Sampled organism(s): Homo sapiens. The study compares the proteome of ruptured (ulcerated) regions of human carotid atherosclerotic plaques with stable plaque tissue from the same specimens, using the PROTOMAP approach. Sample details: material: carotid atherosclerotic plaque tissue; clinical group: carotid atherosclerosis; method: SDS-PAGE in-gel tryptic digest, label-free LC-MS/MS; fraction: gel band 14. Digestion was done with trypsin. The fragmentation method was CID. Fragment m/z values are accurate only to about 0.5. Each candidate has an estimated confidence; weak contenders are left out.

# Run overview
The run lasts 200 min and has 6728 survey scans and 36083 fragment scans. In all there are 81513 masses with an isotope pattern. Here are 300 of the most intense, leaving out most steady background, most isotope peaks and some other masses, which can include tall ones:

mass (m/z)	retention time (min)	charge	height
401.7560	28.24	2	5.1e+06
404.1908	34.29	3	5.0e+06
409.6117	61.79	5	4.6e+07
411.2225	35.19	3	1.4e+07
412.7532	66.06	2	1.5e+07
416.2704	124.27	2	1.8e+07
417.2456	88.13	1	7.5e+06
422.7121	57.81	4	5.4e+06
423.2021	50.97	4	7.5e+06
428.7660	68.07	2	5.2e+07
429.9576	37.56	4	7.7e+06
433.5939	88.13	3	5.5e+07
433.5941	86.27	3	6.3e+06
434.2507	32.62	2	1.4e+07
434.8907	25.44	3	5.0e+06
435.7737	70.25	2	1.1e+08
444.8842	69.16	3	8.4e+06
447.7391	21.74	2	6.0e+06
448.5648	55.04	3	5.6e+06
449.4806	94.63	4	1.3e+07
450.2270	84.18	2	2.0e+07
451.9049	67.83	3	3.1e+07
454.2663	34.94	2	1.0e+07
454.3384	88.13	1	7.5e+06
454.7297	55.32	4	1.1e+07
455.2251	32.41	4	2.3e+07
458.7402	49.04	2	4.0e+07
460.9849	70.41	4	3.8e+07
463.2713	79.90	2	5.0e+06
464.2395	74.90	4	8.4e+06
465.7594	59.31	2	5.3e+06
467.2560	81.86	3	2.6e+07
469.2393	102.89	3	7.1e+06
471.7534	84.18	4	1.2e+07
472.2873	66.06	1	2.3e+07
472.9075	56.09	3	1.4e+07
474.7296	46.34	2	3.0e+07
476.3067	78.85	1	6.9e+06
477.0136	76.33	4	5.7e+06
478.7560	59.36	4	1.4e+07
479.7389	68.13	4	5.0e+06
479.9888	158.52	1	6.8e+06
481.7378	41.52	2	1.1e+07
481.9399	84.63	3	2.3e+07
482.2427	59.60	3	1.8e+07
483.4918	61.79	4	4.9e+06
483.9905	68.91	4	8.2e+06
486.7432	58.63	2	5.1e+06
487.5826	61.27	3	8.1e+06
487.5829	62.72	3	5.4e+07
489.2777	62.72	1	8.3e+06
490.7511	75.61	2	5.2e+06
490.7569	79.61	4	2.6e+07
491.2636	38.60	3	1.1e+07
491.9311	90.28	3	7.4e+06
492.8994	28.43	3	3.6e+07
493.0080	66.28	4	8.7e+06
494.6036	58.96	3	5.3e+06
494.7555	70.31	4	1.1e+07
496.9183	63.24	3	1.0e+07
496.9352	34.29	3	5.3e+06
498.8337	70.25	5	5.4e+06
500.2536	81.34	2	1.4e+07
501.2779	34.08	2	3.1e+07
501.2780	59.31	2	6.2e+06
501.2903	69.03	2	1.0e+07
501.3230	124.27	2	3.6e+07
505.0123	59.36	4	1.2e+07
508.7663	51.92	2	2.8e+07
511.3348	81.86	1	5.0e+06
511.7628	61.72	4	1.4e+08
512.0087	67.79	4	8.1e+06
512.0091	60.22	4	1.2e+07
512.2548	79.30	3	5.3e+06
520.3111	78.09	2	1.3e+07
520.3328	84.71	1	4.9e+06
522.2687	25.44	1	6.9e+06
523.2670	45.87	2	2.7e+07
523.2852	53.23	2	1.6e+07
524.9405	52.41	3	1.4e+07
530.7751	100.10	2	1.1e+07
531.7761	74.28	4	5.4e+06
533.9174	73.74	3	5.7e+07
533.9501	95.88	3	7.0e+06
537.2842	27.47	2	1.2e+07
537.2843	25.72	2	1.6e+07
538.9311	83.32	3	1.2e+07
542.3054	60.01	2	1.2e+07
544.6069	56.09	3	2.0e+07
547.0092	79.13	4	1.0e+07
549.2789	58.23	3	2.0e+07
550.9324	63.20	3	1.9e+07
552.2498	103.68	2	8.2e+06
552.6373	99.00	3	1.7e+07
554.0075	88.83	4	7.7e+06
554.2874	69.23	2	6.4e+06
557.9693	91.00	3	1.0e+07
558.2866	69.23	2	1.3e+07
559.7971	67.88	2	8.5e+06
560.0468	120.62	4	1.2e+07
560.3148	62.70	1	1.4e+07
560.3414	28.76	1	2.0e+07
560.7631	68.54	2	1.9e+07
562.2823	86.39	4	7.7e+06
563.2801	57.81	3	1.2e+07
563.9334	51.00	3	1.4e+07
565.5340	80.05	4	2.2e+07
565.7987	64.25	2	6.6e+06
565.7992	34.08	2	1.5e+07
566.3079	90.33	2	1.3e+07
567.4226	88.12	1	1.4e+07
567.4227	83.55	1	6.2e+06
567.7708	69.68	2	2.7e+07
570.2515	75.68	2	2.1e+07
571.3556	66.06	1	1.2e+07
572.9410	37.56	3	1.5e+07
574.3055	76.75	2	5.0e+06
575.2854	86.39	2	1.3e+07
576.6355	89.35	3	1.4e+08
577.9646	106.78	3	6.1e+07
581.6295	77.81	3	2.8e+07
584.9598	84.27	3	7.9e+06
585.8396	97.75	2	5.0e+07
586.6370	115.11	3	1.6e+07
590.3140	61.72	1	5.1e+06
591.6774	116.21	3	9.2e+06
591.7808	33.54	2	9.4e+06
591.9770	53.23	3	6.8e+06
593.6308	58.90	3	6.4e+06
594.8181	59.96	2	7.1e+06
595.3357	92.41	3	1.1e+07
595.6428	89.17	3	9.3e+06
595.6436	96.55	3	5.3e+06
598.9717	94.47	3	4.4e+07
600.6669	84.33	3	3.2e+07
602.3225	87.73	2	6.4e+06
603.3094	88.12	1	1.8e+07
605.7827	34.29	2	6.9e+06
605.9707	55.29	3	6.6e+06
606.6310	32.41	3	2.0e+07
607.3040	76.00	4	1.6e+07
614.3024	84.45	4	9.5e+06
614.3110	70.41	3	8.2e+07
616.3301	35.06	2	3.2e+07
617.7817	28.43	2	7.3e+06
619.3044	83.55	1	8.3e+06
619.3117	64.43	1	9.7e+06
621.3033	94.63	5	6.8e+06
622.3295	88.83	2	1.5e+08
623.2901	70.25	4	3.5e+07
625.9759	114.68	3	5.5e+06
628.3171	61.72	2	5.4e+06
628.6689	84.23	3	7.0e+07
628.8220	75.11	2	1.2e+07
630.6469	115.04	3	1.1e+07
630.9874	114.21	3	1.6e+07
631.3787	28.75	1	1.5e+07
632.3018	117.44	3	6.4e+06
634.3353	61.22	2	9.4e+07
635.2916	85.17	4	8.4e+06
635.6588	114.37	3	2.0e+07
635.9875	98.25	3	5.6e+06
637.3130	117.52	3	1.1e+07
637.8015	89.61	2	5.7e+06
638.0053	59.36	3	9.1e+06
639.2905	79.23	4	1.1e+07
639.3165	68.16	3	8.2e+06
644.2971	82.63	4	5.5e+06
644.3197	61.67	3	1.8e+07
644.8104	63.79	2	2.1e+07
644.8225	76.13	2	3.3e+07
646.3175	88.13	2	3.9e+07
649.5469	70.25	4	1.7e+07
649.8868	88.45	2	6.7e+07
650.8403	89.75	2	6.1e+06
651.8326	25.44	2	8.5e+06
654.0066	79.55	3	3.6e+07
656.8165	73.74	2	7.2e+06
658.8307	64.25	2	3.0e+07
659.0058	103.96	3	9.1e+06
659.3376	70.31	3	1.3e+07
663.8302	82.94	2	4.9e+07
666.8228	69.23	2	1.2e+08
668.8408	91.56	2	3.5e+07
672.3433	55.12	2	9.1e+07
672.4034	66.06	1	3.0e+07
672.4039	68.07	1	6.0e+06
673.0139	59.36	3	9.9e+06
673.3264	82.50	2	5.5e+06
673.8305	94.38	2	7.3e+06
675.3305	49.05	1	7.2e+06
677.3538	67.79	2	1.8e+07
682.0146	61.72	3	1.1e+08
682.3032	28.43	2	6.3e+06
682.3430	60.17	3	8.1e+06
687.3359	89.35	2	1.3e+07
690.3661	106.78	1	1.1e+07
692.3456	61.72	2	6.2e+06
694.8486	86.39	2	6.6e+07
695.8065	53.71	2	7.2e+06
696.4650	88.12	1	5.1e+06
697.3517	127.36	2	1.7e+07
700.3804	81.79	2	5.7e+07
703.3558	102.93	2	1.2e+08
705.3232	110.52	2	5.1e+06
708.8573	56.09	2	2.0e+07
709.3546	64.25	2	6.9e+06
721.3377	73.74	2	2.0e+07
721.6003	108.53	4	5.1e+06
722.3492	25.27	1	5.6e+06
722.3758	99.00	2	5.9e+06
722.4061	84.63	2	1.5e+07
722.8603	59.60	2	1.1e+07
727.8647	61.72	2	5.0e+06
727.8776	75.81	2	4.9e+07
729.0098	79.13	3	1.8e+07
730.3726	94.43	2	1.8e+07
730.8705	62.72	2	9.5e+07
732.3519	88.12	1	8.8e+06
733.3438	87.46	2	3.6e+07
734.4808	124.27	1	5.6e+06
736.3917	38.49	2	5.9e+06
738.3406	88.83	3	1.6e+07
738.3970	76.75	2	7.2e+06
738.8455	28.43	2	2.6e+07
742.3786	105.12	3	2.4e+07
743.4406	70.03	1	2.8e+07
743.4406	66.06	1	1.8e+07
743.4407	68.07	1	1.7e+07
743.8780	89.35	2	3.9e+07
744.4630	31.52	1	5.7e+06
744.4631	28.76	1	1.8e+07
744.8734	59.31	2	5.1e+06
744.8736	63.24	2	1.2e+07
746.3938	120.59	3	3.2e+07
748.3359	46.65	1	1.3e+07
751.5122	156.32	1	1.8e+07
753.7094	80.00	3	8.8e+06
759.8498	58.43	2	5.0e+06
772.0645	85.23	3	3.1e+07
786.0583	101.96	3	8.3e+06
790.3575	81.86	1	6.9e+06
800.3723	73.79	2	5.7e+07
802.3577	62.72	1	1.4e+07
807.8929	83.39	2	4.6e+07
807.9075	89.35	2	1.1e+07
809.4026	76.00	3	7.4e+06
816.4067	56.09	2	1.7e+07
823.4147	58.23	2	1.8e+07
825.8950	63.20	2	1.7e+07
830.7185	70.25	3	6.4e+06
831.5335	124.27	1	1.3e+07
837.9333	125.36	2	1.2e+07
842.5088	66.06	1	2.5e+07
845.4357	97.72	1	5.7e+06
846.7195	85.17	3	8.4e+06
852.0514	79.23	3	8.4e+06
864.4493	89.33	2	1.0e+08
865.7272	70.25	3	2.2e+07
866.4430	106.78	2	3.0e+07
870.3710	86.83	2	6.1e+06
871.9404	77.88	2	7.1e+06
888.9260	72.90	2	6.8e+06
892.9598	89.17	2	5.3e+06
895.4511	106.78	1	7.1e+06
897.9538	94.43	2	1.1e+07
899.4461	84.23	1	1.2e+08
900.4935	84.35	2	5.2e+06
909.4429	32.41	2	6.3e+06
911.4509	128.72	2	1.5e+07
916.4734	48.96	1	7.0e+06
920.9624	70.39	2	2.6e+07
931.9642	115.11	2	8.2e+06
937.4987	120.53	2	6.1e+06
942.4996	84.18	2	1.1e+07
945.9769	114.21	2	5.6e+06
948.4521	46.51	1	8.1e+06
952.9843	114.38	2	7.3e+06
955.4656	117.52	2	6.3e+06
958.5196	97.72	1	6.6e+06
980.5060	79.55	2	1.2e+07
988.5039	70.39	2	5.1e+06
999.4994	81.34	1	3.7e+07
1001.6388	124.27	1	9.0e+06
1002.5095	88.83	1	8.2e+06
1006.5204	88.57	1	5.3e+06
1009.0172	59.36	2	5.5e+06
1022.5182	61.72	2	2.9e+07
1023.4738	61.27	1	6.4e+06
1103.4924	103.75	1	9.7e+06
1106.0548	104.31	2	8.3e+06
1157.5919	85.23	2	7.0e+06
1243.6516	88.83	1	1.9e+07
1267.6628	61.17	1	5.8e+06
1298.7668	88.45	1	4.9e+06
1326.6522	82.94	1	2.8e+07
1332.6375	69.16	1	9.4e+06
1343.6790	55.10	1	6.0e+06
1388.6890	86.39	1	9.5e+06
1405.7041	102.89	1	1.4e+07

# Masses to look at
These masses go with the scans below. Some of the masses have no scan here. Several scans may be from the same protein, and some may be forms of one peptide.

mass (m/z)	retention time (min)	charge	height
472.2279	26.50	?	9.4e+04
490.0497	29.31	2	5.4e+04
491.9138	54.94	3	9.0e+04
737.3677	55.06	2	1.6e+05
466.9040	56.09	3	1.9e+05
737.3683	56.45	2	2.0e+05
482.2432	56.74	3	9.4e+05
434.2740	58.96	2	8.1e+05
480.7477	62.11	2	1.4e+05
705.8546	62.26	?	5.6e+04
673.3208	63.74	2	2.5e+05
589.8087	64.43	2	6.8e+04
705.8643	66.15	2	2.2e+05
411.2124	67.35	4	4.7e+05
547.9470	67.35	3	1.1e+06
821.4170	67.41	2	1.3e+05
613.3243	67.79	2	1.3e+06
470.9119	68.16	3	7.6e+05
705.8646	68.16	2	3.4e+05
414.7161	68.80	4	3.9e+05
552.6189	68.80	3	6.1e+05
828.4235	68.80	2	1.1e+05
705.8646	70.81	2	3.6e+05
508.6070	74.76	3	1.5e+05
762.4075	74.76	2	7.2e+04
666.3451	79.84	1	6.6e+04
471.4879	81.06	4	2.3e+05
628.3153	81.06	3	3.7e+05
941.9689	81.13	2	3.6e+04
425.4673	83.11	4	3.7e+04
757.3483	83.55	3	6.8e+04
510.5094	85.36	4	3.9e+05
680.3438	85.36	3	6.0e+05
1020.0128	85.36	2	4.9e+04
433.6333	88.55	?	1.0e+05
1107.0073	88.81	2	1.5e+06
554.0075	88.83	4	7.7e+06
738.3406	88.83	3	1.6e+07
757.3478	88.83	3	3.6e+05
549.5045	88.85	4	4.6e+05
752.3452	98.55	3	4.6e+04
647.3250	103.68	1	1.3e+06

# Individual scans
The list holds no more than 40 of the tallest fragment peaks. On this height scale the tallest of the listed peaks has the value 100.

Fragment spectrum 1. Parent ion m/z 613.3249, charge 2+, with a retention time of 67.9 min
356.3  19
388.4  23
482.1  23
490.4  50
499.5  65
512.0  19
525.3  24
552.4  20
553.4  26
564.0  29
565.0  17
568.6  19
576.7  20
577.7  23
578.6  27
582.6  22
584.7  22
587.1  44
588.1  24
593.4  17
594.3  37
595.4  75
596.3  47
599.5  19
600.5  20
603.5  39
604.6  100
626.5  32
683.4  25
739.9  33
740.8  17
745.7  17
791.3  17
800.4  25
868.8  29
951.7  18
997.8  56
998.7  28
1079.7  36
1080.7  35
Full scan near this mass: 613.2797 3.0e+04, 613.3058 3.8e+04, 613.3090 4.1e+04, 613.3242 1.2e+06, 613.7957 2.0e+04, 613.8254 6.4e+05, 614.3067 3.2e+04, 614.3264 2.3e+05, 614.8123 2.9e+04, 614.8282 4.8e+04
Ranked matches:
#1 VEEELTHLQK: 99%
Annotation: 388.4 y3 | 499.5 y8²⁺ | 525.3 y4 | 564.0 y9²⁺ | 600.5 b5 | 604.6 prec-H2O²⁺ | 626.5 y5 | 683.4 b6-H2O | 868.8 y7 | 951.7 b8 | 997.8 y8 | 998.7 y8+i | 1079.7 b9

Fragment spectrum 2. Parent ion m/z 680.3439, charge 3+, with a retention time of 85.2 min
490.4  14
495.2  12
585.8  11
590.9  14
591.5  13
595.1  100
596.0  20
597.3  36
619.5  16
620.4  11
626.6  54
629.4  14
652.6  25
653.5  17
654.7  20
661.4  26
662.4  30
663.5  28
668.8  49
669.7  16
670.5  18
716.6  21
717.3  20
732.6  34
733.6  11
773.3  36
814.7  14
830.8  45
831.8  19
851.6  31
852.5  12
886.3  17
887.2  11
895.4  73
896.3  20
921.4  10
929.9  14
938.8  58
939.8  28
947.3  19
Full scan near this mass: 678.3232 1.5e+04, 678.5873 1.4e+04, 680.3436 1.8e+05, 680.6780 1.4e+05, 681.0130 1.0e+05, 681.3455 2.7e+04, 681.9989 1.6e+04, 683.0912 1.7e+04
Ranked matches:
#1 YSEDLKDAQEKLELTEK: 99%
Annotation: 490.4 y4 | 495.2 b4 or y8²⁺ | 595.1 y10²⁺ | 597.3 y15³⁺ | 619.5 y5 | 652.6 y11²⁺ | 654.7 b11²⁺ | 716.6 y12²⁺ | 732.6 y6 | 733.6 y6+i | 773.3 y13²⁺ | 830.8 y14²⁺ | 851.6 b7 | 852.5 b7+i | 895.4 y15²⁺ | 938.8 y16²⁺ | 947.3 b16²⁺

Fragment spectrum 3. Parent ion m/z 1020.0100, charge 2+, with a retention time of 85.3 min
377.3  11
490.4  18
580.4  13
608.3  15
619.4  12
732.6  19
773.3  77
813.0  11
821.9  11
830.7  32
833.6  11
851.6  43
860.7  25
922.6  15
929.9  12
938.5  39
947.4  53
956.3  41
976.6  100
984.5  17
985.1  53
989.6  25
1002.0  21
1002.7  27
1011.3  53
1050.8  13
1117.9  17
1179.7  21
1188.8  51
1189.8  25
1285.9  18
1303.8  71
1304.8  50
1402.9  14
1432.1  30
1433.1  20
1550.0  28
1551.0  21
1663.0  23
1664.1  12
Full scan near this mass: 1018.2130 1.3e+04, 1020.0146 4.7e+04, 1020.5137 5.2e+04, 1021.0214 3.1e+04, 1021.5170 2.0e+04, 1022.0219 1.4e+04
The same neutral mass as scan 2, at another charge and at about the same time. Shared peaks include scan 2's b7, b16²⁺, y4, y5, y6, y13²⁺ and y14²⁺.
Ranked matches:
#1 YSEDLKDAQEKLELTEK: 99%
Annotation: 377.3 y3 | 490.4 y4 | 580.4 a5 | 608.3 b5 | 619.4 y5 | 732.6 y6 | 773.3 y13²⁺ | 830.7 y14²⁺ | 833.6 b7-H2O | 851.6 b7 | 860.7 y7 | 922.6 b8 | 947.4 b16²⁺ | 989.6 y8 | 1011.3 prec-H2O²⁺ | 1117.9 y9 | 1179.7 b10 | 1188.8 y10 | 1189.8 y10+i | 1285.9 y11-H2O | 1303.8 y11 | 1304.8 y11+i | 1402.9 b12-H2O | 1432.1 y12 | 1433.1 y12+i | 1550.0 b13 | 1551.0 b13+i | 1663.0 b14 | 1664.1 b14+i

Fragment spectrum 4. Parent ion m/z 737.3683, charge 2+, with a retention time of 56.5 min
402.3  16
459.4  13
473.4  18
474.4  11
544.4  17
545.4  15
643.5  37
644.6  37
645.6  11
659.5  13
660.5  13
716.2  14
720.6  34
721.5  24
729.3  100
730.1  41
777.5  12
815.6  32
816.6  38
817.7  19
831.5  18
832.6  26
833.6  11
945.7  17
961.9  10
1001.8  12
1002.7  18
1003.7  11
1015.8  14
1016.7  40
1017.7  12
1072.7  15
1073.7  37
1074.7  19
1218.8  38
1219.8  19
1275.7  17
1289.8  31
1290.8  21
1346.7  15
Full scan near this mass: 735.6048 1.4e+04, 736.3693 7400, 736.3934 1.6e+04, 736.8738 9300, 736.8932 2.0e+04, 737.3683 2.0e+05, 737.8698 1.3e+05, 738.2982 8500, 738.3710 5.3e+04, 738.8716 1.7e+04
Ranked matches:
#1 KASD[Carbamidomethyl]AEGDVAALNR: 60%
#2 KASDAE[Carbamidomethyl]GDVAALNR: 10%
#3 K[Carbamidomethyl]ASDAEGDVAALNR: 10%
Same sequence; the site is what is uncertain.
Annotation for the leading candidate: 402.3 y3 | 459.4 b4 | 473.4 y4 | 544.4 y5 | 643.5 y6 | 659.5 b6 | 729.3 prec-NH3²⁺ | 815.6 y8 | 831.5 b8 | 1015.8 y10 | 1072.7 b11

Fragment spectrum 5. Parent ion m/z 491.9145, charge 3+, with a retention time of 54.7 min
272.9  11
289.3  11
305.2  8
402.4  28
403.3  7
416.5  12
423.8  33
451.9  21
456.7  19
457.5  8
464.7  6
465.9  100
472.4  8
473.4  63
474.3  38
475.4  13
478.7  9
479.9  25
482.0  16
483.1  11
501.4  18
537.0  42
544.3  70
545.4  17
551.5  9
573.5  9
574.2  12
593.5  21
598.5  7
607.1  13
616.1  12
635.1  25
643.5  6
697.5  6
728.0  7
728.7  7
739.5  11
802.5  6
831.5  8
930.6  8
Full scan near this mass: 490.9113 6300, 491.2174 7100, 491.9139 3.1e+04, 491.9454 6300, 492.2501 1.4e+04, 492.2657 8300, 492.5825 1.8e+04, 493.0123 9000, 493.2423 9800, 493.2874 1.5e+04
Ranked matches:
#1 KASD[Carbamidomethyl]AEGDVAALNR: 40%
#2 [Carbamidomethyl]-KASDAEGDVAALNR: 15%
#3 K[Carbamidomethyl]ASDAEGDVAALNR: 10%
#4 KASDAEGD[Carbamidomethyl]VAALNR: 5%
Same sequence; the site is what is uncertain.
Annotation for the leading candidate: 272.9 y5²⁺ | 289.3 y2 | 402.4 y3 | 403.3 y3+i | 416.5 b8²⁺ | 465.9 b9²⁺ | 473.4 y4 | 501.4 b10²⁺ | 537.0 b11²⁺ | 544.3 y5 | 545.4 y5+i | 593.5 b12²⁺ | 643.5 y6 | 831.5 b8 | 930.6 b9

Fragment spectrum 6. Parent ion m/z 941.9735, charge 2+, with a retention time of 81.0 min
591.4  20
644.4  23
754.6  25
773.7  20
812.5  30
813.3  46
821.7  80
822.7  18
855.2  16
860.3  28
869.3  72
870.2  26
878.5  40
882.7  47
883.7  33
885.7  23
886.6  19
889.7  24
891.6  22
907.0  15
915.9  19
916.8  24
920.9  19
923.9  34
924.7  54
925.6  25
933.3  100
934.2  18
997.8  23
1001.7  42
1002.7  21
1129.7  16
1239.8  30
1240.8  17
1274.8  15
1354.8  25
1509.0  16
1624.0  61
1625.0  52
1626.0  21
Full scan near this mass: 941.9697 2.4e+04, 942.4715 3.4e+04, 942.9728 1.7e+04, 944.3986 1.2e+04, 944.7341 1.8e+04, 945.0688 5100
Ranked matches:
#1 LKGTEDELDKYSEDLK: 99%
Annotation: 591.4 y5 | 644.4 b6 | 754.6 y6 | 773.7 b7 | 812.5 b14²⁺ or y14-H2O²⁺ | 821.7 y14²⁺ | 869.3 b15²⁺ | 882.7 y7 | 883.7 y7+i | 885.7 y15²⁺ | 886.6 b8 | 933.3 prec-H2O²⁺ | 997.8 y8 | 1001.7 b9 | 1002.7 b9+i | 1129.7 b10 | 1239.8 y10 | 1240.8 y10+i | 1274.8 b11-H2O | 1354.8 y11 | 1509.0 b13 | 1624.0 b14 | 1625.0 b14+i

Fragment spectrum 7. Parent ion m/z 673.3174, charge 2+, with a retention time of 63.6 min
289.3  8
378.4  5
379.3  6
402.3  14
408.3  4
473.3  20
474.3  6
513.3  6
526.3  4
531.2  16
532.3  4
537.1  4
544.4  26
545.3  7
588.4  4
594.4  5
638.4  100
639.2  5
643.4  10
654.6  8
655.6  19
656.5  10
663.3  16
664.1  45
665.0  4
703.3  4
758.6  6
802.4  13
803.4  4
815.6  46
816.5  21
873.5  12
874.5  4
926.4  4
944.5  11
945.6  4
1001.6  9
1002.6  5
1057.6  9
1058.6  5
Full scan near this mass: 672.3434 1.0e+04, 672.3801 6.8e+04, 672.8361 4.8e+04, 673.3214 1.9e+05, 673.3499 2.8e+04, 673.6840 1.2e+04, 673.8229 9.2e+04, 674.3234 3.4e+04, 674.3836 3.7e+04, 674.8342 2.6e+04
Ranked matches:
#1 ASDAE[Carbamidomethyl]GDVAALNR: 30%
#2 ASD[Carbamidomethyl]AEGDVAALNR: 5%
Same sequence; the site is what is uncertain.
Annotation for the leading candidate: 289.3 y2 | 402.3 y3 | 408.3 y8²⁺ | 473.3 y4 | 474.3 y4+i | 513.3 b5-H2O | 526.3 y5-H2O | 531.2 b5 | 532.3 b5+i | 537.1 y10²⁺ | 544.4 y5 | 545.3 y5+i | 588.4 b6 | 594.4 y11²⁺ | 643.4 y6 | 664.1 prec-H2O²⁺ | 703.3 b7 | 758.6 y7 | 802.4 b8 | 803.4 b8+i | 815.6 y8 | 816.5 y8+i | 873.5 b9 | 874.5 b9+i | 926.4 b10-H2O | 944.5 b10 | 945.6 b10+i | 1001.6 y9 | 1002.6 y9+i | 1057.6 b11 | 1058.6 b11+i

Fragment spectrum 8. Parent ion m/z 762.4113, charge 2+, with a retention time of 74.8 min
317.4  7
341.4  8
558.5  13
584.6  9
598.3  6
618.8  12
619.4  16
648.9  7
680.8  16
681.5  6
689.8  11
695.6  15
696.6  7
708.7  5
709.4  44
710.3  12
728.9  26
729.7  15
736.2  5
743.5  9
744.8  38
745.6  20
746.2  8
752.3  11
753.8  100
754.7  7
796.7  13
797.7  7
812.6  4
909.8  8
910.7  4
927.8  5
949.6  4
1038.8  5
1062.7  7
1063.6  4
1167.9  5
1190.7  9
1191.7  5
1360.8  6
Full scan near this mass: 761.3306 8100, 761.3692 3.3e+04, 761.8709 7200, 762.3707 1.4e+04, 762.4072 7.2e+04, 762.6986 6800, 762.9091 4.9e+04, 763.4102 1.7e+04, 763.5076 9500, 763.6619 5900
Ranked matches:
#1 QVEEELTHLQK[Acetyl]K: 90%
Annotation: 317.4 y2 | 558.5 y4 | 584.6 y9²⁺ | 598.3 b5-NH3 | 648.9 y10²⁺ | 689.8 b11²⁺ or y11-H2O²⁺ | 695.6 y5 | 696.6 y5+i | 753.8 prec-H2O²⁺ | 796.7 y6 | 797.7 y6+i | 812.6 b7-NH3 | 909.8 y7 | 910.7 y7+i | 949.6 b8-NH3 | 1038.8 y8 | 1062.7 b9-NH3 | 1063.6 b9-NH3+i | 1167.9 y9 | 1190.7 b10-NH3 | 1191.7 b10-NH3+i | 1360.8 b11-NH3

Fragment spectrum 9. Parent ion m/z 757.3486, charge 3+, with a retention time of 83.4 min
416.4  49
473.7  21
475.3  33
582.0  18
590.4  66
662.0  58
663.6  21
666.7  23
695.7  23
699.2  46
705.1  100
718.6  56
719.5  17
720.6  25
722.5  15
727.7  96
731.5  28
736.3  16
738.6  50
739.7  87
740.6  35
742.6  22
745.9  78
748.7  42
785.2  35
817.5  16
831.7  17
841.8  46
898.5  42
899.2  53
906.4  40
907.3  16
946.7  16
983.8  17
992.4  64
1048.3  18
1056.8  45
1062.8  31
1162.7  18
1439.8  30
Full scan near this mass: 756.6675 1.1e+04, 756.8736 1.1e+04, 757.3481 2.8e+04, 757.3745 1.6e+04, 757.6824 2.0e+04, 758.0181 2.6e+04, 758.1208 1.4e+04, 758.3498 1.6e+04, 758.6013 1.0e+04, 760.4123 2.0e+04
Ranked matches:
#1 GTED[Carbamidomethyl]ELDKYSEDLKDAQEK: 60%
#2 GTEDE[Carbamidomethyl]LDKYSEDLKDAQEK: 15%
#3 GTE[Carbamidomethyl]DELDKYSEDLKDAQEK: 10%
Same sequence; the site is what is uncertain.
Annotation for the leading candidate: 416.4 y7²⁺ | 475.3 y4 | 582.0 y10²⁺ | 590.4 y5 | 662.0 y16³⁺ | 663.6 y11²⁺ | 705.1 y17³⁺ | 718.6 y6 | 719.5 y6+i | 720.6 b12²⁺ | 727.7 y12²⁺ | 738.6 y18³⁺ | 785.2 y13²⁺ | 817.5 b7 | 831.7 y7 | 841.8 y14²⁺ | 898.5 b15²⁺ | 906.4 y15²⁺ | 946.7 y8 | 992.4 y16²⁺ | 1056.8 y17²⁺ | 1062.8 b18²⁺ | 1162.7 y10 | 1439.8 b12

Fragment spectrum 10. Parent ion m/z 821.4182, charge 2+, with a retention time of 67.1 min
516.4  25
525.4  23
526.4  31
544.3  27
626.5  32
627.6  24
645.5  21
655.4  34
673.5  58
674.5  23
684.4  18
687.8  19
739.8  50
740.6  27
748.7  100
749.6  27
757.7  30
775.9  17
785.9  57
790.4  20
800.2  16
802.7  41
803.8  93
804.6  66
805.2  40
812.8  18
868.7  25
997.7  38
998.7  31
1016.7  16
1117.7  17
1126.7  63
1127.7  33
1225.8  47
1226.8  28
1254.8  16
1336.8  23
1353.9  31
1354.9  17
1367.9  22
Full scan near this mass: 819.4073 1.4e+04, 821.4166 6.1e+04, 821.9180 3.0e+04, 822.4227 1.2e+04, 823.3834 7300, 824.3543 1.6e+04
Against scan 1, this peptide measures about 416.19 Da heavier. Shared peaks include scan 1's y4, y5, y7 and y8. Shifted by that mass: scan 1's b5 to 1016.7 (b8 here), b8 to 1367.9 (b11 here).
Ranked matches:
#1 C[Carbamidomethyl]KQVEEELTHLQK: 99%
Annotation: 516.4 b4 | 525.4 y4 | 626.5 y5 | 645.5 b5 | 739.8 y6 | 740.6 y6+i | 748.7 b12²⁺ | 812.8 prec-H2O²⁺ | 868.7 y7 | 997.7 y8 | 1016.7 b8 | 1117.7 b9 | 1126.7 y9 | 1127.7 y9+i | 1225.8 y10 | 1226.8 y10+i | 1254.8 b10 | 1336.8 y11-NH3 | 1353.9 y11 | 1354.9 y11+i | 1367.9 b11

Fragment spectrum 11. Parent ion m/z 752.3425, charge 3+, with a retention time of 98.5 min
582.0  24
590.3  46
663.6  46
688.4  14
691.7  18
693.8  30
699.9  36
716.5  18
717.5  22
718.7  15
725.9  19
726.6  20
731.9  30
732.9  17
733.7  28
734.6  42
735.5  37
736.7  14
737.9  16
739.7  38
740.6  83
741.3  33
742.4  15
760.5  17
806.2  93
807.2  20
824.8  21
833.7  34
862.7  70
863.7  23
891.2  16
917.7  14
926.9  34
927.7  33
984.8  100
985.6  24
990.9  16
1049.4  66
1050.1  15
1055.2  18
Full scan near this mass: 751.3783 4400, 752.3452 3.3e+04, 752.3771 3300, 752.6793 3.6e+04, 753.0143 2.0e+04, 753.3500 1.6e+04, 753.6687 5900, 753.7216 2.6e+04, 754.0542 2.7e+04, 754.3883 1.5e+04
Ranked matches: unassigned

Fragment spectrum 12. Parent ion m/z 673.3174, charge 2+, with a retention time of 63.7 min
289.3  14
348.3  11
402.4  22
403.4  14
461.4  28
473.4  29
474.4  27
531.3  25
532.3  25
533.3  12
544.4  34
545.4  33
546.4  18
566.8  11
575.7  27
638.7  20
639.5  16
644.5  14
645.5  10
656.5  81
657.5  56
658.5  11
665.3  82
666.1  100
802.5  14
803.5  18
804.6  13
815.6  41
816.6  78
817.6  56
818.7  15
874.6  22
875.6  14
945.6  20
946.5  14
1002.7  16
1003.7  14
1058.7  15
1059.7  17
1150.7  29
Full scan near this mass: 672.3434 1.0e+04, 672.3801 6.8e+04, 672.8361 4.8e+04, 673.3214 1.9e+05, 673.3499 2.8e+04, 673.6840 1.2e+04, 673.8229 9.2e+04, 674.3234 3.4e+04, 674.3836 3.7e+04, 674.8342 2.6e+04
Ranked matches:
#1 ASDAE[Carbamidomethyl]GDVAALNR: 15%
#2 ASD[Carbamidomethyl]AEGDVAALNR: 15%
Same sequence; the site is what is uncertain.
Annotation for the leading candidate: 289.3 y2 | 402.4 y3 | 473.4 y4 | 531.3 b5 | 544.4 y5 | 665.3 prec-NH3²⁺ | 802.5 b8 | 815.6 y8

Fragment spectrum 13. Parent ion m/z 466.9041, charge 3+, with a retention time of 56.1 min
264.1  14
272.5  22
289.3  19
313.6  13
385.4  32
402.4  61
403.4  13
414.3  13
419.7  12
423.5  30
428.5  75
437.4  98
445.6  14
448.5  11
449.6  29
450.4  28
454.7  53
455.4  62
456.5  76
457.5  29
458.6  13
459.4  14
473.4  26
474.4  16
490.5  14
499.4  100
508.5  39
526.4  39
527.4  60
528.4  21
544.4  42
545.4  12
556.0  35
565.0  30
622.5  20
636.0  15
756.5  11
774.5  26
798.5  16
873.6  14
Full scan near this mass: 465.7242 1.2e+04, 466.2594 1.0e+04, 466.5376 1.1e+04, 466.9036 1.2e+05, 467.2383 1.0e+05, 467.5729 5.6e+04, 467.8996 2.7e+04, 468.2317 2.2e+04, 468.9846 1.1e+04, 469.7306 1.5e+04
Ranked matches: not identified

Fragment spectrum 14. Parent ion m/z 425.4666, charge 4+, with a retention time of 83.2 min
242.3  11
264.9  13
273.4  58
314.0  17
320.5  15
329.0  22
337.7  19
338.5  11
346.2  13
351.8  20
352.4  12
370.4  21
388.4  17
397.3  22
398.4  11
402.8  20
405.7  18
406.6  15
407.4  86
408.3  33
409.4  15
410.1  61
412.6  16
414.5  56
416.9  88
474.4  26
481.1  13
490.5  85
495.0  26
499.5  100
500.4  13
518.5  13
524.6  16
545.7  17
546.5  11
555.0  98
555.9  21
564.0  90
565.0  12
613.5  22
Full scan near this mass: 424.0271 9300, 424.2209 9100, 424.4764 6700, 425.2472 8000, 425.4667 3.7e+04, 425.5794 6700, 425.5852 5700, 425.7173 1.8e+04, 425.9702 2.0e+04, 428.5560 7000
Compared with scan 1, the neutral mass is about 473.20 Da heavier. The peaks in common include that scan's y3, y8²⁺ and y9²⁺.
Ranked matches:
#1 [Carbamidomethyl]-C[Carbamidomethyl]KQVEEELTHLQK: 65%
#2 C[Carbamidomethyl]K[Carbamidomethyl]QVEEELTHLQK: 20%
Same sequence; the site is what is uncertain.
Annotation for the leading candidate: 346.2 b2 | 351.8 b5²⁺ | 388.4 y3 | 499.5 y8²⁺ | 564.0 y9²⁺ | 613.5 y10²⁺

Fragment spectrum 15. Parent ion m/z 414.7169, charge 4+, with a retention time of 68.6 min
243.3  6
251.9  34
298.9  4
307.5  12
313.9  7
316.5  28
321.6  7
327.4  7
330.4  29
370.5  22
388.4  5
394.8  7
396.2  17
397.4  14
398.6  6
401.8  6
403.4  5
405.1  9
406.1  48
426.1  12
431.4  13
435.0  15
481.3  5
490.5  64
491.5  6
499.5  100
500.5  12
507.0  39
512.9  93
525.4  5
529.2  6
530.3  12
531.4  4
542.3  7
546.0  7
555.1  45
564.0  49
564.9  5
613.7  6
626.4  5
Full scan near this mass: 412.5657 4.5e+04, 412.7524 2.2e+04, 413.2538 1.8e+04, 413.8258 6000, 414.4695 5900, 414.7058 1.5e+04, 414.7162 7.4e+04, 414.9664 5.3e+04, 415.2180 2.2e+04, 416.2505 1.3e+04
Against scan 10, the neutral mass is about 14.02 Da heavier. Shared peaks include scan 10's y4 and y5. Moved by the same mass: that scan's b4 to 530.3.
Ranked matches:
#1 C[Carbamidomethyl]K[Methyl]QVEEELTHLQK: 85%
Annotation: 330.4 b5²⁺ | 370.5 y6²⁺ | 388.4 y3 | 394.8 b6²⁺ | 431.4 b3 | 435.0 y7²⁺ | 499.5 y8²⁺ or y12³⁺ | 525.4 y4 | 530.3 b4 | 531.4 b4+i | 564.0 y9²⁺ | 626.4 y5

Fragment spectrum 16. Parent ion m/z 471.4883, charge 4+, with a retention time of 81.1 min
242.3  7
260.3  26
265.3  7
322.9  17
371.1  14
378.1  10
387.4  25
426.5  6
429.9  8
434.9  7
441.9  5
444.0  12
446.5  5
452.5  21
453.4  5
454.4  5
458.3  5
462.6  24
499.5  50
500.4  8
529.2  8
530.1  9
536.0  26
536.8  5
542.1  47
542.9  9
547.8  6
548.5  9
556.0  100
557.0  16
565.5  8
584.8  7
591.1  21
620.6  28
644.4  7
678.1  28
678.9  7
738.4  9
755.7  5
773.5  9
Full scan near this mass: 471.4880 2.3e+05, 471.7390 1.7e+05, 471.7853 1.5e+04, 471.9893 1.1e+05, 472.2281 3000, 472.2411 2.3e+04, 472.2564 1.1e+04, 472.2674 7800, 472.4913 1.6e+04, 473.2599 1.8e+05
Ranked matches:
#1 LKGTEDELDKYSEDLK: 99%
Annotation: 260.3 y2 | 265.3 b5²⁺ | 322.9 b6²⁺ | 371.1 y9³⁺ | 387.4 b7²⁺ | 441.9 y7²⁺ | 444.0 b8²⁺ | 452.5 y11³⁺ | 499.5 y8²⁺ | 529.2 b5 | 542.1 b14³⁺ | 556.0 y9²⁺ | 565.5 b10²⁺ | 591.1 y5 or y15³⁺ | 620.6 y10²⁺ | 644.4 b6 | 678.1 y11²⁺ | 773.5 b7

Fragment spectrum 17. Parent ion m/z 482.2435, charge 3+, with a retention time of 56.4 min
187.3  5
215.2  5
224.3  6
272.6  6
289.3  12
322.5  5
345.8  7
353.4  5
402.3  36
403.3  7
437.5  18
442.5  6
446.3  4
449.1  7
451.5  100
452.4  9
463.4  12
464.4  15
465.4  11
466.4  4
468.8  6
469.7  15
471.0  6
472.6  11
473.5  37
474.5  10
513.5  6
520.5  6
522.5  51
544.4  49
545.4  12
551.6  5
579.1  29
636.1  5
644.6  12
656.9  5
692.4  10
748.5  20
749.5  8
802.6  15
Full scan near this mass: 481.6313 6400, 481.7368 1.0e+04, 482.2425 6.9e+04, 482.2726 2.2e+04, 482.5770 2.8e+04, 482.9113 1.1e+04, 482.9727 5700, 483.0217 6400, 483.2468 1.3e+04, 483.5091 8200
Ranked matches:
#1 [Formyl]-KASDAEGDVAALNR: 50%
#2 KAS[Formyl]DAEGDVAALNR: 20%
#3 K[Formyl]ASDAEGDVAALNR: 15%
Same sequence; the site is what is uncertain.
Annotation for the leading candidate: 289.3 y2 | 322.5 y6²⁺ | 402.3 y3 | 403.3 y3+i | 442.5 b9-H2O²⁺ | 451.5 b9²⁺ | 473.5 y4 | 474.5 y4+i | 513.5 b11-H2O²⁺ | 522.5 b11²⁺ | 544.4 y5 | 545.4 y5+i | 579.1 b12²⁺ | 802.6 b8

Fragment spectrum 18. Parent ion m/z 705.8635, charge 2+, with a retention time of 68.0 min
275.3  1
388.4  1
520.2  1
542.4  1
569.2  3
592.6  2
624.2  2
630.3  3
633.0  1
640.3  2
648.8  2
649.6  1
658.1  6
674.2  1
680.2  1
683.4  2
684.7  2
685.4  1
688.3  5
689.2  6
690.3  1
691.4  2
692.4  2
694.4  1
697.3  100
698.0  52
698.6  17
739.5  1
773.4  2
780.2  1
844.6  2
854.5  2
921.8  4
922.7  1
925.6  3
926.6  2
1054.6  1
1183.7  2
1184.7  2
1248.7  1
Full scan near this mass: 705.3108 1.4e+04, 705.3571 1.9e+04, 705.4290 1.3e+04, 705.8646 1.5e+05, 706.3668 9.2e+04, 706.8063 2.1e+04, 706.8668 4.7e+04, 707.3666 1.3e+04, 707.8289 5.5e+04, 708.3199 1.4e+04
Ranked matches:
#1 QVEEE[Carbamidomethyl]LTHLQK: 30%
#2 QVEEELTH[Carbamidomethyl]LQK: 30%
Same sequence; the site is what is uncertain.
Annotation for the leading candidate: 697.3 prec-H2O²⁺ | 925.6 y7 | 926.6 y7+i

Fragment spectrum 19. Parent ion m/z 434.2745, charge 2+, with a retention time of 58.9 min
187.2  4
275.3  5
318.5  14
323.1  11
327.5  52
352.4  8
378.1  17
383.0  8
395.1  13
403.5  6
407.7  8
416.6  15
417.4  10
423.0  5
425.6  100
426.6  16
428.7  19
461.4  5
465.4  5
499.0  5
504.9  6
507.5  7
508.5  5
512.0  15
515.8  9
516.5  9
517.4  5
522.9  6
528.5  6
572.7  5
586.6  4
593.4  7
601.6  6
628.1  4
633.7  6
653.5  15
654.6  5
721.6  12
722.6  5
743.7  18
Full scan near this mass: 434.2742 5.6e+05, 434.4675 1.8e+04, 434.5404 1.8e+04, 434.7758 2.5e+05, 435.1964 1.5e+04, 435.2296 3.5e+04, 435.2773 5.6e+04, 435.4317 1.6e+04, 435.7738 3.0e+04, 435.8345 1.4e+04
Ranked matches:
#1 LTHLQKK: 99%
Annotation: 275.3 y2 | 327.5 y5²⁺ | 352.4 b3 | 378.1 y6²⁺ | 403.5 y3 | 425.6 prec-H2O²⁺ | 465.4 b4 | 516.5 y4 | 593.4 b5 | 653.5 y5 | 654.6 y5+i | 721.6 b6 | 722.6 b6+i

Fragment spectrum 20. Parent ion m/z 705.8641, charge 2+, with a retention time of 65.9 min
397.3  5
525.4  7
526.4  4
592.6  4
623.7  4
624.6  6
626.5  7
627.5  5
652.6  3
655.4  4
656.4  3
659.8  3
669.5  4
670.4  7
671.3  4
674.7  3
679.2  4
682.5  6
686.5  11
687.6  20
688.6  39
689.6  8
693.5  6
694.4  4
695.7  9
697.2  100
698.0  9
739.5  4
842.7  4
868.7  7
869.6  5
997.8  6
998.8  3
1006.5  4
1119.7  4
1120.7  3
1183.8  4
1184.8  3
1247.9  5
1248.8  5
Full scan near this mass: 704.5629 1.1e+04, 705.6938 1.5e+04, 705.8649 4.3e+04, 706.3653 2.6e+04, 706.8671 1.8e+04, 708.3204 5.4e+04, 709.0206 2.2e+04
Compared with scan 10, this peptide measures about 231.11 Da lighter. Shared peaks include that scan's y5, y6 and y7.
Ranked matches:
#1 QVE[Carbamidomethyl]EELTHLQK: 80%
#2 QVEE[Carbamidomethyl]ELTHLQK: 5%
Same sequence; the site is what is uncertain.
Annotation for the leading candidate: 397.3 b3-NH3 | 626.5 y5 | 655.4 b5-NH3 | 697.2 prec-H2O²⁺ | 739.5 y6 | 868.7 y7 | 1006.5 b8-NH3 | 1119.7 b9-NH3 | 1183.8 y9 | 1184.8 y9+i

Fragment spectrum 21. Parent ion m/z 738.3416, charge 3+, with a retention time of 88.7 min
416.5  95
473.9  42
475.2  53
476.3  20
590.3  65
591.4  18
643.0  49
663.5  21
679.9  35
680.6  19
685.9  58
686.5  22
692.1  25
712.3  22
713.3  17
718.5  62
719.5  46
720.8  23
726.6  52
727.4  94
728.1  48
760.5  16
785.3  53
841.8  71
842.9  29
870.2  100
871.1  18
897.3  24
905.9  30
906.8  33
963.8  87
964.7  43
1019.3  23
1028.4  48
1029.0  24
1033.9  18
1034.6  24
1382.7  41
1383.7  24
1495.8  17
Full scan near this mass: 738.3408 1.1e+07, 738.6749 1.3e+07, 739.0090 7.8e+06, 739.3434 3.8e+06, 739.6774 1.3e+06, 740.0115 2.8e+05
Ranked matches:
#1 GTEDELDKYSEDLKDAQEK: 99%
Annotation: 416.5 y7²⁺ | 473.9 y8²⁺ | 475.2 y4 | 476.3 y4+i | 590.3 y5 | 591.4 y5+i | 643.0 y16³⁺ | 663.5 y11²⁺ | 685.9 y17³⁺ | 692.1 b12²⁺ | 718.5 y6 | 727.4 y12²⁺ | 760.5 b7 | 785.3 y13²⁺ | 841.8 y14²⁺ | 870.2 b15²⁺ | 963.8 y16²⁺ | 1019.3 y17-H2O²⁺ or y17-NH3²⁺ | 1028.4 y17²⁺ | 1033.9 b18²⁺ | 1382.7 b12 | 1383.7 b12+i | 1495.8 b13

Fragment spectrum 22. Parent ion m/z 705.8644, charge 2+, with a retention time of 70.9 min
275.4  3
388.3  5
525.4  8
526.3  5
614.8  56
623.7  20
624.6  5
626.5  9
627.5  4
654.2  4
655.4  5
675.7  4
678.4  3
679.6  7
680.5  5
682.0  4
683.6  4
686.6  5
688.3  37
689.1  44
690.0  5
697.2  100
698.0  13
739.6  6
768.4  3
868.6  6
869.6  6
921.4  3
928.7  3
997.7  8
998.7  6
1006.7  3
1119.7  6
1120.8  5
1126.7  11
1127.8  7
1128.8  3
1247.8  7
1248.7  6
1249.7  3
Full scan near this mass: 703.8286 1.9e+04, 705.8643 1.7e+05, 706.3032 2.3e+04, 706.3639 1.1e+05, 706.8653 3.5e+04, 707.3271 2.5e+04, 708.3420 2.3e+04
Ranked matches:
#1 QVE[Carbamidomethyl]EELTHLQK: 40%
#2 [Carbamidomethyl]-QVEEELTHLQK: 10%
#3 QVEE[Carbamidomethyl]ELTHLQK: 5%
Same sequence; the site is what is uncertain.
Annotation for the leading candidate: 275.4 y2 | 388.3 y3 | 626.5 y5 | 627.5 y5+i | 655.4 b5-NH3 | 697.2 prec-H2O²⁺ | 739.6 y6 | 768.4 b6-NH3 | 868.6 y7 | 869.6 b7-NH3 | 997.7 y8 | 1006.7 b8-NH3 | 1119.7 b9-NH3 | 1120.8 b9-NH3+i | 1247.8 b10-NH3 | 1248.7 b10-NH3+i

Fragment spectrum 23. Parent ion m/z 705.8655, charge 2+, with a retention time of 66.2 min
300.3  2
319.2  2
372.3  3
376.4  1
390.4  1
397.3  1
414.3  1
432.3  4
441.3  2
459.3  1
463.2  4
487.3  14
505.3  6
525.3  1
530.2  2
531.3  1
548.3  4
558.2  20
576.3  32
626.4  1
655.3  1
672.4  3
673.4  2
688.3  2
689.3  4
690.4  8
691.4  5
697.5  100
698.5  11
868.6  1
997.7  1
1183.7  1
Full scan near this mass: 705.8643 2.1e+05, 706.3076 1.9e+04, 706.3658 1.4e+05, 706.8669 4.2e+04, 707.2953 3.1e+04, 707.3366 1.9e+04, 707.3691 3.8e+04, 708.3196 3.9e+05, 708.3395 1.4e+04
Ranked matches:
#1 QVE[Carbamidomethyl]EELTHLQK: 65%
#2 [Carbamidomethyl]-QVEEELTHLQK: 5%
Same sequence; the site is what is uncertain.
Annotation for the leading candidate: 397.3 b3-NH3 | 672.4 b5

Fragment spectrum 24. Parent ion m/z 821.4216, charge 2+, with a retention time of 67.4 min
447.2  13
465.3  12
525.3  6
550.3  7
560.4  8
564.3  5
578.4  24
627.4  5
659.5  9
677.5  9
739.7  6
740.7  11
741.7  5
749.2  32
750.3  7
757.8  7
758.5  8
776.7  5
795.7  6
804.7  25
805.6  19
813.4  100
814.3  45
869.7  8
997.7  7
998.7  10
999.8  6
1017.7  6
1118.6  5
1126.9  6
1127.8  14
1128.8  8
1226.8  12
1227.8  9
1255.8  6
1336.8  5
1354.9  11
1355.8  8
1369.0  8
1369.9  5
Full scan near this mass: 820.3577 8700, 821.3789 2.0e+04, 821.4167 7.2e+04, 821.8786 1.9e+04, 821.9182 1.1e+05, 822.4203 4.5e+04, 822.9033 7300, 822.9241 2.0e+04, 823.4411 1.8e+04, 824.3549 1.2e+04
Ranked matches:
#1 C[Carbamidomethyl]KQVEEELTHLQK: 90%
Annotation: 525.3 y4 | 627.4 b5-H2O | 677.5 y11²⁺ | 997.7 y8 | 1336.8 y11-NH3

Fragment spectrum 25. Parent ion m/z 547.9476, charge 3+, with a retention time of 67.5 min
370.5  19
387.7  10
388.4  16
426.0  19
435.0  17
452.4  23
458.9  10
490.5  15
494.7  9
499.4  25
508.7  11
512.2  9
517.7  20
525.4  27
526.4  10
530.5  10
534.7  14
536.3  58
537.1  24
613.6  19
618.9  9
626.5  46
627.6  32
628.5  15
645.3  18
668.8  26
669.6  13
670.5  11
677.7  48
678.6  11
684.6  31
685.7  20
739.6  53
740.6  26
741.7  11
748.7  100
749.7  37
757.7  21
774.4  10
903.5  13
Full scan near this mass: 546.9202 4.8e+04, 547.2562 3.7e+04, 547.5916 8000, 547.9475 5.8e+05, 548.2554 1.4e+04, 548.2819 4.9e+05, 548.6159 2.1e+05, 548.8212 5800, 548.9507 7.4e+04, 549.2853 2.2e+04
The same neutral mass as scan 10, in a different charge state and at about the same time. Recurring here: that scan's b5, b12²⁺, y4 and y5.
Ranked matches:
#1 C[Carbamidomethyl]KQVEEELTHLQK: 99%
Annotation: 370.5 y6²⁺ | 387.7 b6²⁺ | 388.4 y3 | 435.0 y7²⁺ | 452.4 b7²⁺ | 499.4 y8²⁺ or b12³⁺ | 508.7 b8²⁺ | 525.4 y4 | 526.4 y4+i | 613.6 y10²⁺ | 618.9 b10-H2O²⁺ | 626.5 y5 | 645.3 b5 | 677.7 y11²⁺ | 684.6 b11²⁺ | 739.6 y6 or b12-H2O²⁺ | 748.7 b12²⁺ | 774.4 b6 | 903.5 b7

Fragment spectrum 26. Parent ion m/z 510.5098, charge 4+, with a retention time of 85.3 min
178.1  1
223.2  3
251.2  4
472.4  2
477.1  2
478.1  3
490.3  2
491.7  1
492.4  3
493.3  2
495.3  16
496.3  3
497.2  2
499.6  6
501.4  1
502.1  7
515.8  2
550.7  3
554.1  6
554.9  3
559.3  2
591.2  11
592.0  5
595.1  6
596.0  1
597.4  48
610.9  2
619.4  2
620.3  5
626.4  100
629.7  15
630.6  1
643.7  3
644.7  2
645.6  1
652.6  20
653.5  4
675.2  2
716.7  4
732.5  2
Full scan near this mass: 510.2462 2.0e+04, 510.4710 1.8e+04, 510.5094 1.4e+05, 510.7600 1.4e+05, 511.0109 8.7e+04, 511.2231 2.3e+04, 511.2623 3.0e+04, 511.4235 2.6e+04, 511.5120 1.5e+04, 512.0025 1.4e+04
The same neutral mass as scan 2, in a different charge state and at about the same time. Shared peaks include scan 2's y4, y5, y6, y10²⁺, y11²⁺, y12²⁺ and y15³⁺.
Ranked matches:
#1 YSEDLKDAQEKLELTEK: 99%
Annotation: 223.2 a2 | 251.2 b2 | 490.3 y4 | 495.3 b4 | 496.3 b4+i | 591.2 y15-H2O³⁺ or b5-NH3 | 595.1 y10²⁺ | 597.4 y15³⁺ | 619.4 y5 | 626.4 y16³⁺ | 652.6 y11²⁺ | 716.7 y12²⁺ | 732.5 y6

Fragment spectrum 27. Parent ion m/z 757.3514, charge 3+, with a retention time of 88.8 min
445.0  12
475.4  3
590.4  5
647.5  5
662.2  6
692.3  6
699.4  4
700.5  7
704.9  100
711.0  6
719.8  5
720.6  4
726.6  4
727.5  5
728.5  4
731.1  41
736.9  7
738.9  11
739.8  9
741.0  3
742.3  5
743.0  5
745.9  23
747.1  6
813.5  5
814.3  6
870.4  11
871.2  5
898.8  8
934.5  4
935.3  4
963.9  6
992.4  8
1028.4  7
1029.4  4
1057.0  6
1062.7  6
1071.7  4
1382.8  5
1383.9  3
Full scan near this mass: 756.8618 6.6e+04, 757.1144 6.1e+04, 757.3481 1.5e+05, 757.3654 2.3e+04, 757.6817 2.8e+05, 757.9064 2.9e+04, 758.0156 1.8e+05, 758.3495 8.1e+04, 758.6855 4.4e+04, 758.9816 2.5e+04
Ranked matches:
#1 GTEDELDKYSED[Carbamidomethyl]LKDAQEK: 20%
#2 GTEDELDKYSE[Carbamidomethyl]DLKDAQEK: 20%
#3 GTEDELDKYSEDLKD[Carbamidomethyl]AQEK: 15%
#4 GTEDELD[Carbamidomethyl]KYSEDLKDAQEK: 10%
Same sequence; the site is what is uncertain.
Annotation for the leading candidate: 445.0 b8²⁺ | 475.4 y4 | 590.4 y5 | 704.9 y17³⁺ | 742.3 b7-H2O | 870.4 b8-H2O or y14²⁺ | 1062.7 b18²⁺

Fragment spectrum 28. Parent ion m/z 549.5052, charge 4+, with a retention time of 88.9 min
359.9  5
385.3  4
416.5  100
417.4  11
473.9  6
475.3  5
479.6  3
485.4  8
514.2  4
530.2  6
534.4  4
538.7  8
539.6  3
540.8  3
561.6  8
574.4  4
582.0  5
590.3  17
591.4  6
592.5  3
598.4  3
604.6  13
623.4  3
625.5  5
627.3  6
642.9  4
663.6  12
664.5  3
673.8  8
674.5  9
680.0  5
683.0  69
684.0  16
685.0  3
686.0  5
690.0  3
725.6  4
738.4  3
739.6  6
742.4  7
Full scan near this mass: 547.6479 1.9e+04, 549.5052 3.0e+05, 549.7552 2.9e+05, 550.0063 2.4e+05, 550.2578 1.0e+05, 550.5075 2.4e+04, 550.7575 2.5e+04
Ranked matches:
#1 GT[Dehydrated]EDELDKYSEDLKDAQEK: 35%
#2 GTED[Dehydrated]ELDKYSEDLKDAQEK: 25%
#3 GTE[Dehydrated]DELDKYSEDLKDAQEK: 15%
#4 GTEDE[Dehydrated]LDKYSEDLKDAQEK: 10%
Same sequence; the site is what is uncertain.
Annotation for the leading candidate: 416.5 y7²⁺ | 475.3 y4 | 485.4 y12³⁺ | 514.2 b5 | 590.3 y5 | 591.4 y5+i | 604.6 y15³⁺ | 627.3 b6 | 663.6 y11²⁺ | 673.8 b12-H2O²⁺ | 683.0 b12²⁺ | 742.4 b7

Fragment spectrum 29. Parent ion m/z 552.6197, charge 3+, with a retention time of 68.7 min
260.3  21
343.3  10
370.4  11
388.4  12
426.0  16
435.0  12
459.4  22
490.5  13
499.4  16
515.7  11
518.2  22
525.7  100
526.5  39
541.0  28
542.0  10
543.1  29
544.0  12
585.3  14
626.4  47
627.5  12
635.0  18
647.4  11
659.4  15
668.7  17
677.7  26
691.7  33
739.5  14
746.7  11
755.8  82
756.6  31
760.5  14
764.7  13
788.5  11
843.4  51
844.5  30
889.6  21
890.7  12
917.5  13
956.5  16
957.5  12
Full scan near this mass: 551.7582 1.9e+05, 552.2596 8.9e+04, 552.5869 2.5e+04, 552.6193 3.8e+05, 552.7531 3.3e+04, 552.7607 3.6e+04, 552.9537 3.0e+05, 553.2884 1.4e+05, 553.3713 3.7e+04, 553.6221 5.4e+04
Compared with scan 10, this peptide measures about 14.02 Da heavier. The peaks in common include that scan's y5 and y6. Shifted by that mass, divided by the ion's charge: scan 10's b5 to 659.4, b12²⁺ to 755.8.
Ranked matches:
#1 C[Propionamide]KQVEEELTHLQK: 70%
Annotation: 370.4 y6²⁺ or y3-H2O | 388.4 y3 | 426.0 y7-H2O²⁺ | 435.0 y7²⁺ | 459.4 b7²⁺ | 490.5 y8-H2O²⁺ | 499.4 y8²⁺ | 515.7 b8²⁺ | 626.4 y5 | 627.5 y5+i | 635.0 b10²⁺ | 659.4 b5 | 677.7 y11²⁺ | 691.7 b11²⁺ | 739.5 y6 | 755.8 b12²⁺ | 788.5 b6 | 917.5 b7

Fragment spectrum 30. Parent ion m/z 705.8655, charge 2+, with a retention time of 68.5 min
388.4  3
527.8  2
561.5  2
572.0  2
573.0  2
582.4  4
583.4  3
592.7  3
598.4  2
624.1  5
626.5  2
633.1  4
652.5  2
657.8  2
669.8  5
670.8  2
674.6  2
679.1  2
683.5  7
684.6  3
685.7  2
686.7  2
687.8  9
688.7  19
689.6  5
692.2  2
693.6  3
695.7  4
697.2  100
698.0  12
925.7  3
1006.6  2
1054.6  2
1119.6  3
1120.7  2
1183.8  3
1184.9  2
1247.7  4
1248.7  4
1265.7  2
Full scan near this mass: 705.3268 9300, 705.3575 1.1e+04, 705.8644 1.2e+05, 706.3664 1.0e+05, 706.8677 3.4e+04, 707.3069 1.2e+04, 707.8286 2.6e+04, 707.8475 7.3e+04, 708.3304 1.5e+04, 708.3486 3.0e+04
Against scan 8, the neutral mass is about 113.09 Da lighter. Moved by the same mass, divided by the ion's charge: scan 8's y5 to 582.4 (y4 here), y6 to 683.5 (y5 here), y8 to 925.7 (y7 here), y10²⁺ to 592.7 (y9²⁺ here).
Ranked matches:
#1 QVEEELTH[Carbamidomethyl]LQK: 90%
Annotation: 388.4 y3 | 582.4 y4 | 592.7 y9²⁺ | 598.4 b5-NH3 | 683.5 y5 | 684.6 y5+i | 697.2 prec-H2O²⁺ | 925.7 y7 | 1006.6 b8-NH3 | 1119.6 b9-NH3 | 1120.7 b9-NH3+i | 1183.8 y9 | 1184.9 y9+i | 1247.7 b10-NH3 | 1248.7 b10-NH3+i

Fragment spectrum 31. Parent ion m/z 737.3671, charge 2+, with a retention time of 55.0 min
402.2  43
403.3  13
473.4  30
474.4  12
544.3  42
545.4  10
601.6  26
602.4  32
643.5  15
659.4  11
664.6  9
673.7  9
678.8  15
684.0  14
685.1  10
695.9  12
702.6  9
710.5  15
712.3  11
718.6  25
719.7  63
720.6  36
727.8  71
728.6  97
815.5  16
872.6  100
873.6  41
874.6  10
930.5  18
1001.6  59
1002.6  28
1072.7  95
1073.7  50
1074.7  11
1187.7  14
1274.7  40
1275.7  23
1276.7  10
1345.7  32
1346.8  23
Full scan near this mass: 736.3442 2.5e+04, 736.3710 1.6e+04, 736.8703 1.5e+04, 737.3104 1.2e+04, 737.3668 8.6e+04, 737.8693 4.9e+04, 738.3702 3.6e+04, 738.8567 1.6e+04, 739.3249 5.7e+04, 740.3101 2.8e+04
Ranked matches:
#1 KASDAEGD[Carbamidomethyl]VAALNR: 90%
Annotation: 402.2 b4 or y3 | 473.4 y4 or b5 | 544.3 y5 | 545.4 y5+i | 602.4 b6 | 643.5 y6 | 659.4 b7 | 664.6 y13-H2O²⁺ | 673.7 y13²⁺ | 728.6 prec-H2O²⁺ | 815.5 y7 | 872.6 y8 | 873.6 y8+i | 930.5 b9 | 1001.6 y9 | 1002.6 y9+i | 1072.7 y10 | 1073.7 y10+i | 1187.7 y11 | 1274.7 y12 | 1275.7 y12+i | 1345.7 y13 | 1346.8 y13+i

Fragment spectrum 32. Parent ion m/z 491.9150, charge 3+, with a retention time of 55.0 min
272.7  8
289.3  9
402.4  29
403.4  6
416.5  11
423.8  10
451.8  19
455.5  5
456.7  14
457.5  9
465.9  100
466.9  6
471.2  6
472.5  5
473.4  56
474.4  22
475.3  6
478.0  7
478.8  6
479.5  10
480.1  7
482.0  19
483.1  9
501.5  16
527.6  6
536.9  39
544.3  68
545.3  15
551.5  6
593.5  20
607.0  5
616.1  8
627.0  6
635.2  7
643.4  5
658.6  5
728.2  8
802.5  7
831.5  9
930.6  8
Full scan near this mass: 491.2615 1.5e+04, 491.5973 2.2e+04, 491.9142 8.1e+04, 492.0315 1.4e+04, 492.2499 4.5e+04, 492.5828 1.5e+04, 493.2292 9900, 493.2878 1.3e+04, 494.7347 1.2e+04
Ranked matches:
#1 KASD[Carbamidomethyl]AEGDVAALNR: 35%
#2 [Carbamidomethyl]-KASDAEGDVAALNR: 20%
#3 K[Carbamidomethyl]ASDAEGDVAALNR: 10%
Same sequence; the site is what is uncertain.
Annotation for the leading candidate: 289.3 y2 | 402.4 y3 | 403.4 y3+i | 416.5 b8²⁺ | 465.9 b9²⁺ | 473.4 y4 | 474.4 y4+i | 501.5 b10²⁺ | 536.9 b11²⁺ | 544.3 y5 | 545.3 y5+i | 593.5 b12²⁺ | 643.4 y6 | 831.5 b8 | 930.6 b9

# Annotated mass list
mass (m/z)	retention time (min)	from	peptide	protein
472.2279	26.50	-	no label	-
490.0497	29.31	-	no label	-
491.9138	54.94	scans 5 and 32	KASD[Carbamidomethyl]AEGDVAALNR (only a guess)	TPM4, if the peptide is right
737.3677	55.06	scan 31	KASDAEGD[Carbamidomethyl]VAALNR	TPM4
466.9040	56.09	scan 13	no label	-
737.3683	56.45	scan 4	KASD[Carbamidomethyl]AEGDVAALNR (uncertain)	TPM4, if the peptide is right
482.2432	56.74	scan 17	[Formyl]-KASDAEGDVAALNR (site uncertain)	TPM4
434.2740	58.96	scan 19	LTHLQKK	TPM4
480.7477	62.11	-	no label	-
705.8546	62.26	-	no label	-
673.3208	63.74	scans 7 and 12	ASDAE[Carbamidomethyl]GDVAALNR (only a guess)	TPM4, if the peptide is right
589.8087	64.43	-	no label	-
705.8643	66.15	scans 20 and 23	QVE[Carbamidomethyl]EELTHLQK (site uncertain)	TPM4
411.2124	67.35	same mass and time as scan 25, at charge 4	C[Carbamidomethyl]KQVEEELTHLQK	TPM4
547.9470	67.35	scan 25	C[Carbamidomethyl]KQVEEELTHLQK	TPM4
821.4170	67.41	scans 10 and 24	C[Carbamidomethyl]KQVEEELTHLQK	TPM4
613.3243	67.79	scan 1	VEEELTHLQK	TPM4
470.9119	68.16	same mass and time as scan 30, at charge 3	QVEEELTH[Carbamidomethyl]LQK	TPM4
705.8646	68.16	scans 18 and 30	QVEEELTH[Carbamidomethyl]LQK	TPM4
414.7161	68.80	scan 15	C[Carbamidomethyl]K[Methyl]QVEEELTHLQK	TPM4
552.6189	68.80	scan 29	C[Propionamide]KQVEEELTHLQK (uncertain)	TPM4, if the peptide is right
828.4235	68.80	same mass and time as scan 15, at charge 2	C[Carbamidomethyl]K[Methyl]QVEEELTHLQK	TPM4
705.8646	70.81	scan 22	QVE[Carbamidomethyl]EELTHLQK (only a guess)	TPM4, if the peptide is right
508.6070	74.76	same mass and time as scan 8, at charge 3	QVEEELTHLQK[Acetyl]K	TPM4
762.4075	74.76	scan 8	QVEEELTHLQK[Acetyl]K	TPM4
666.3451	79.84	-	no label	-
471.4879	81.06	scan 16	LKGTEDELDKYSEDLK	TPM4
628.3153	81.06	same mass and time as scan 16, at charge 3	LKGTEDELDKYSEDLK	TPM4
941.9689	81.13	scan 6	LKGTEDELDKYSEDLK	TPM4
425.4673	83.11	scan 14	[Carbamidomethyl]-C[Carbamidomethyl]KQVEEELTHLQK (site uncertain)	TPM4
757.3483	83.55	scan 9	GTED[Carbamidomethyl]ELDKYSEDLKDAQEK (site uncertain)	TPM4
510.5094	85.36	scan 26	YSEDLKDAQEKLELTEK	TPM4
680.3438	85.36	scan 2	YSEDLKDAQEKLELTEK	TPM4
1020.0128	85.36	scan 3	YSEDLKDAQEKLELTEK	TPM4
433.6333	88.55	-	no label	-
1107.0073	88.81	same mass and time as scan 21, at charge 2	GTEDELDKYSEDLKDAQEK	TPM4
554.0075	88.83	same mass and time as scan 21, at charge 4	GTEDELDKYSEDLKDAQEK	TPM4
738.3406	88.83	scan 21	GTEDELDKYSEDLKDAQEK	TPM4
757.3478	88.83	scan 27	GTEDELDKYSED[Carbamidomethyl]LKDAQEK (only a guess)	TPM4, if the peptide is right
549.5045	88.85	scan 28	GT[Dehydrated]EDELDKYSEDLKDAQEK (site uncertain)	TPM4
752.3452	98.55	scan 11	no label	-
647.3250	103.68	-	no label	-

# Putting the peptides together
- Scans 1, 2, 3, 6, 8, 9, 10, 14, 15, 16, 17, 19, 20, 21, 24, 25, 26, 28, 30 and 31: 9 peptides of Isoform 2 of Tropomyosin alpha-4 chain (TPM4, P67936-2). These scans cover residues 36-90 of its 284 residues. Scans 4, 5, 7, 12, 18, 22, 23, 27, 29 and 32 may belong here too.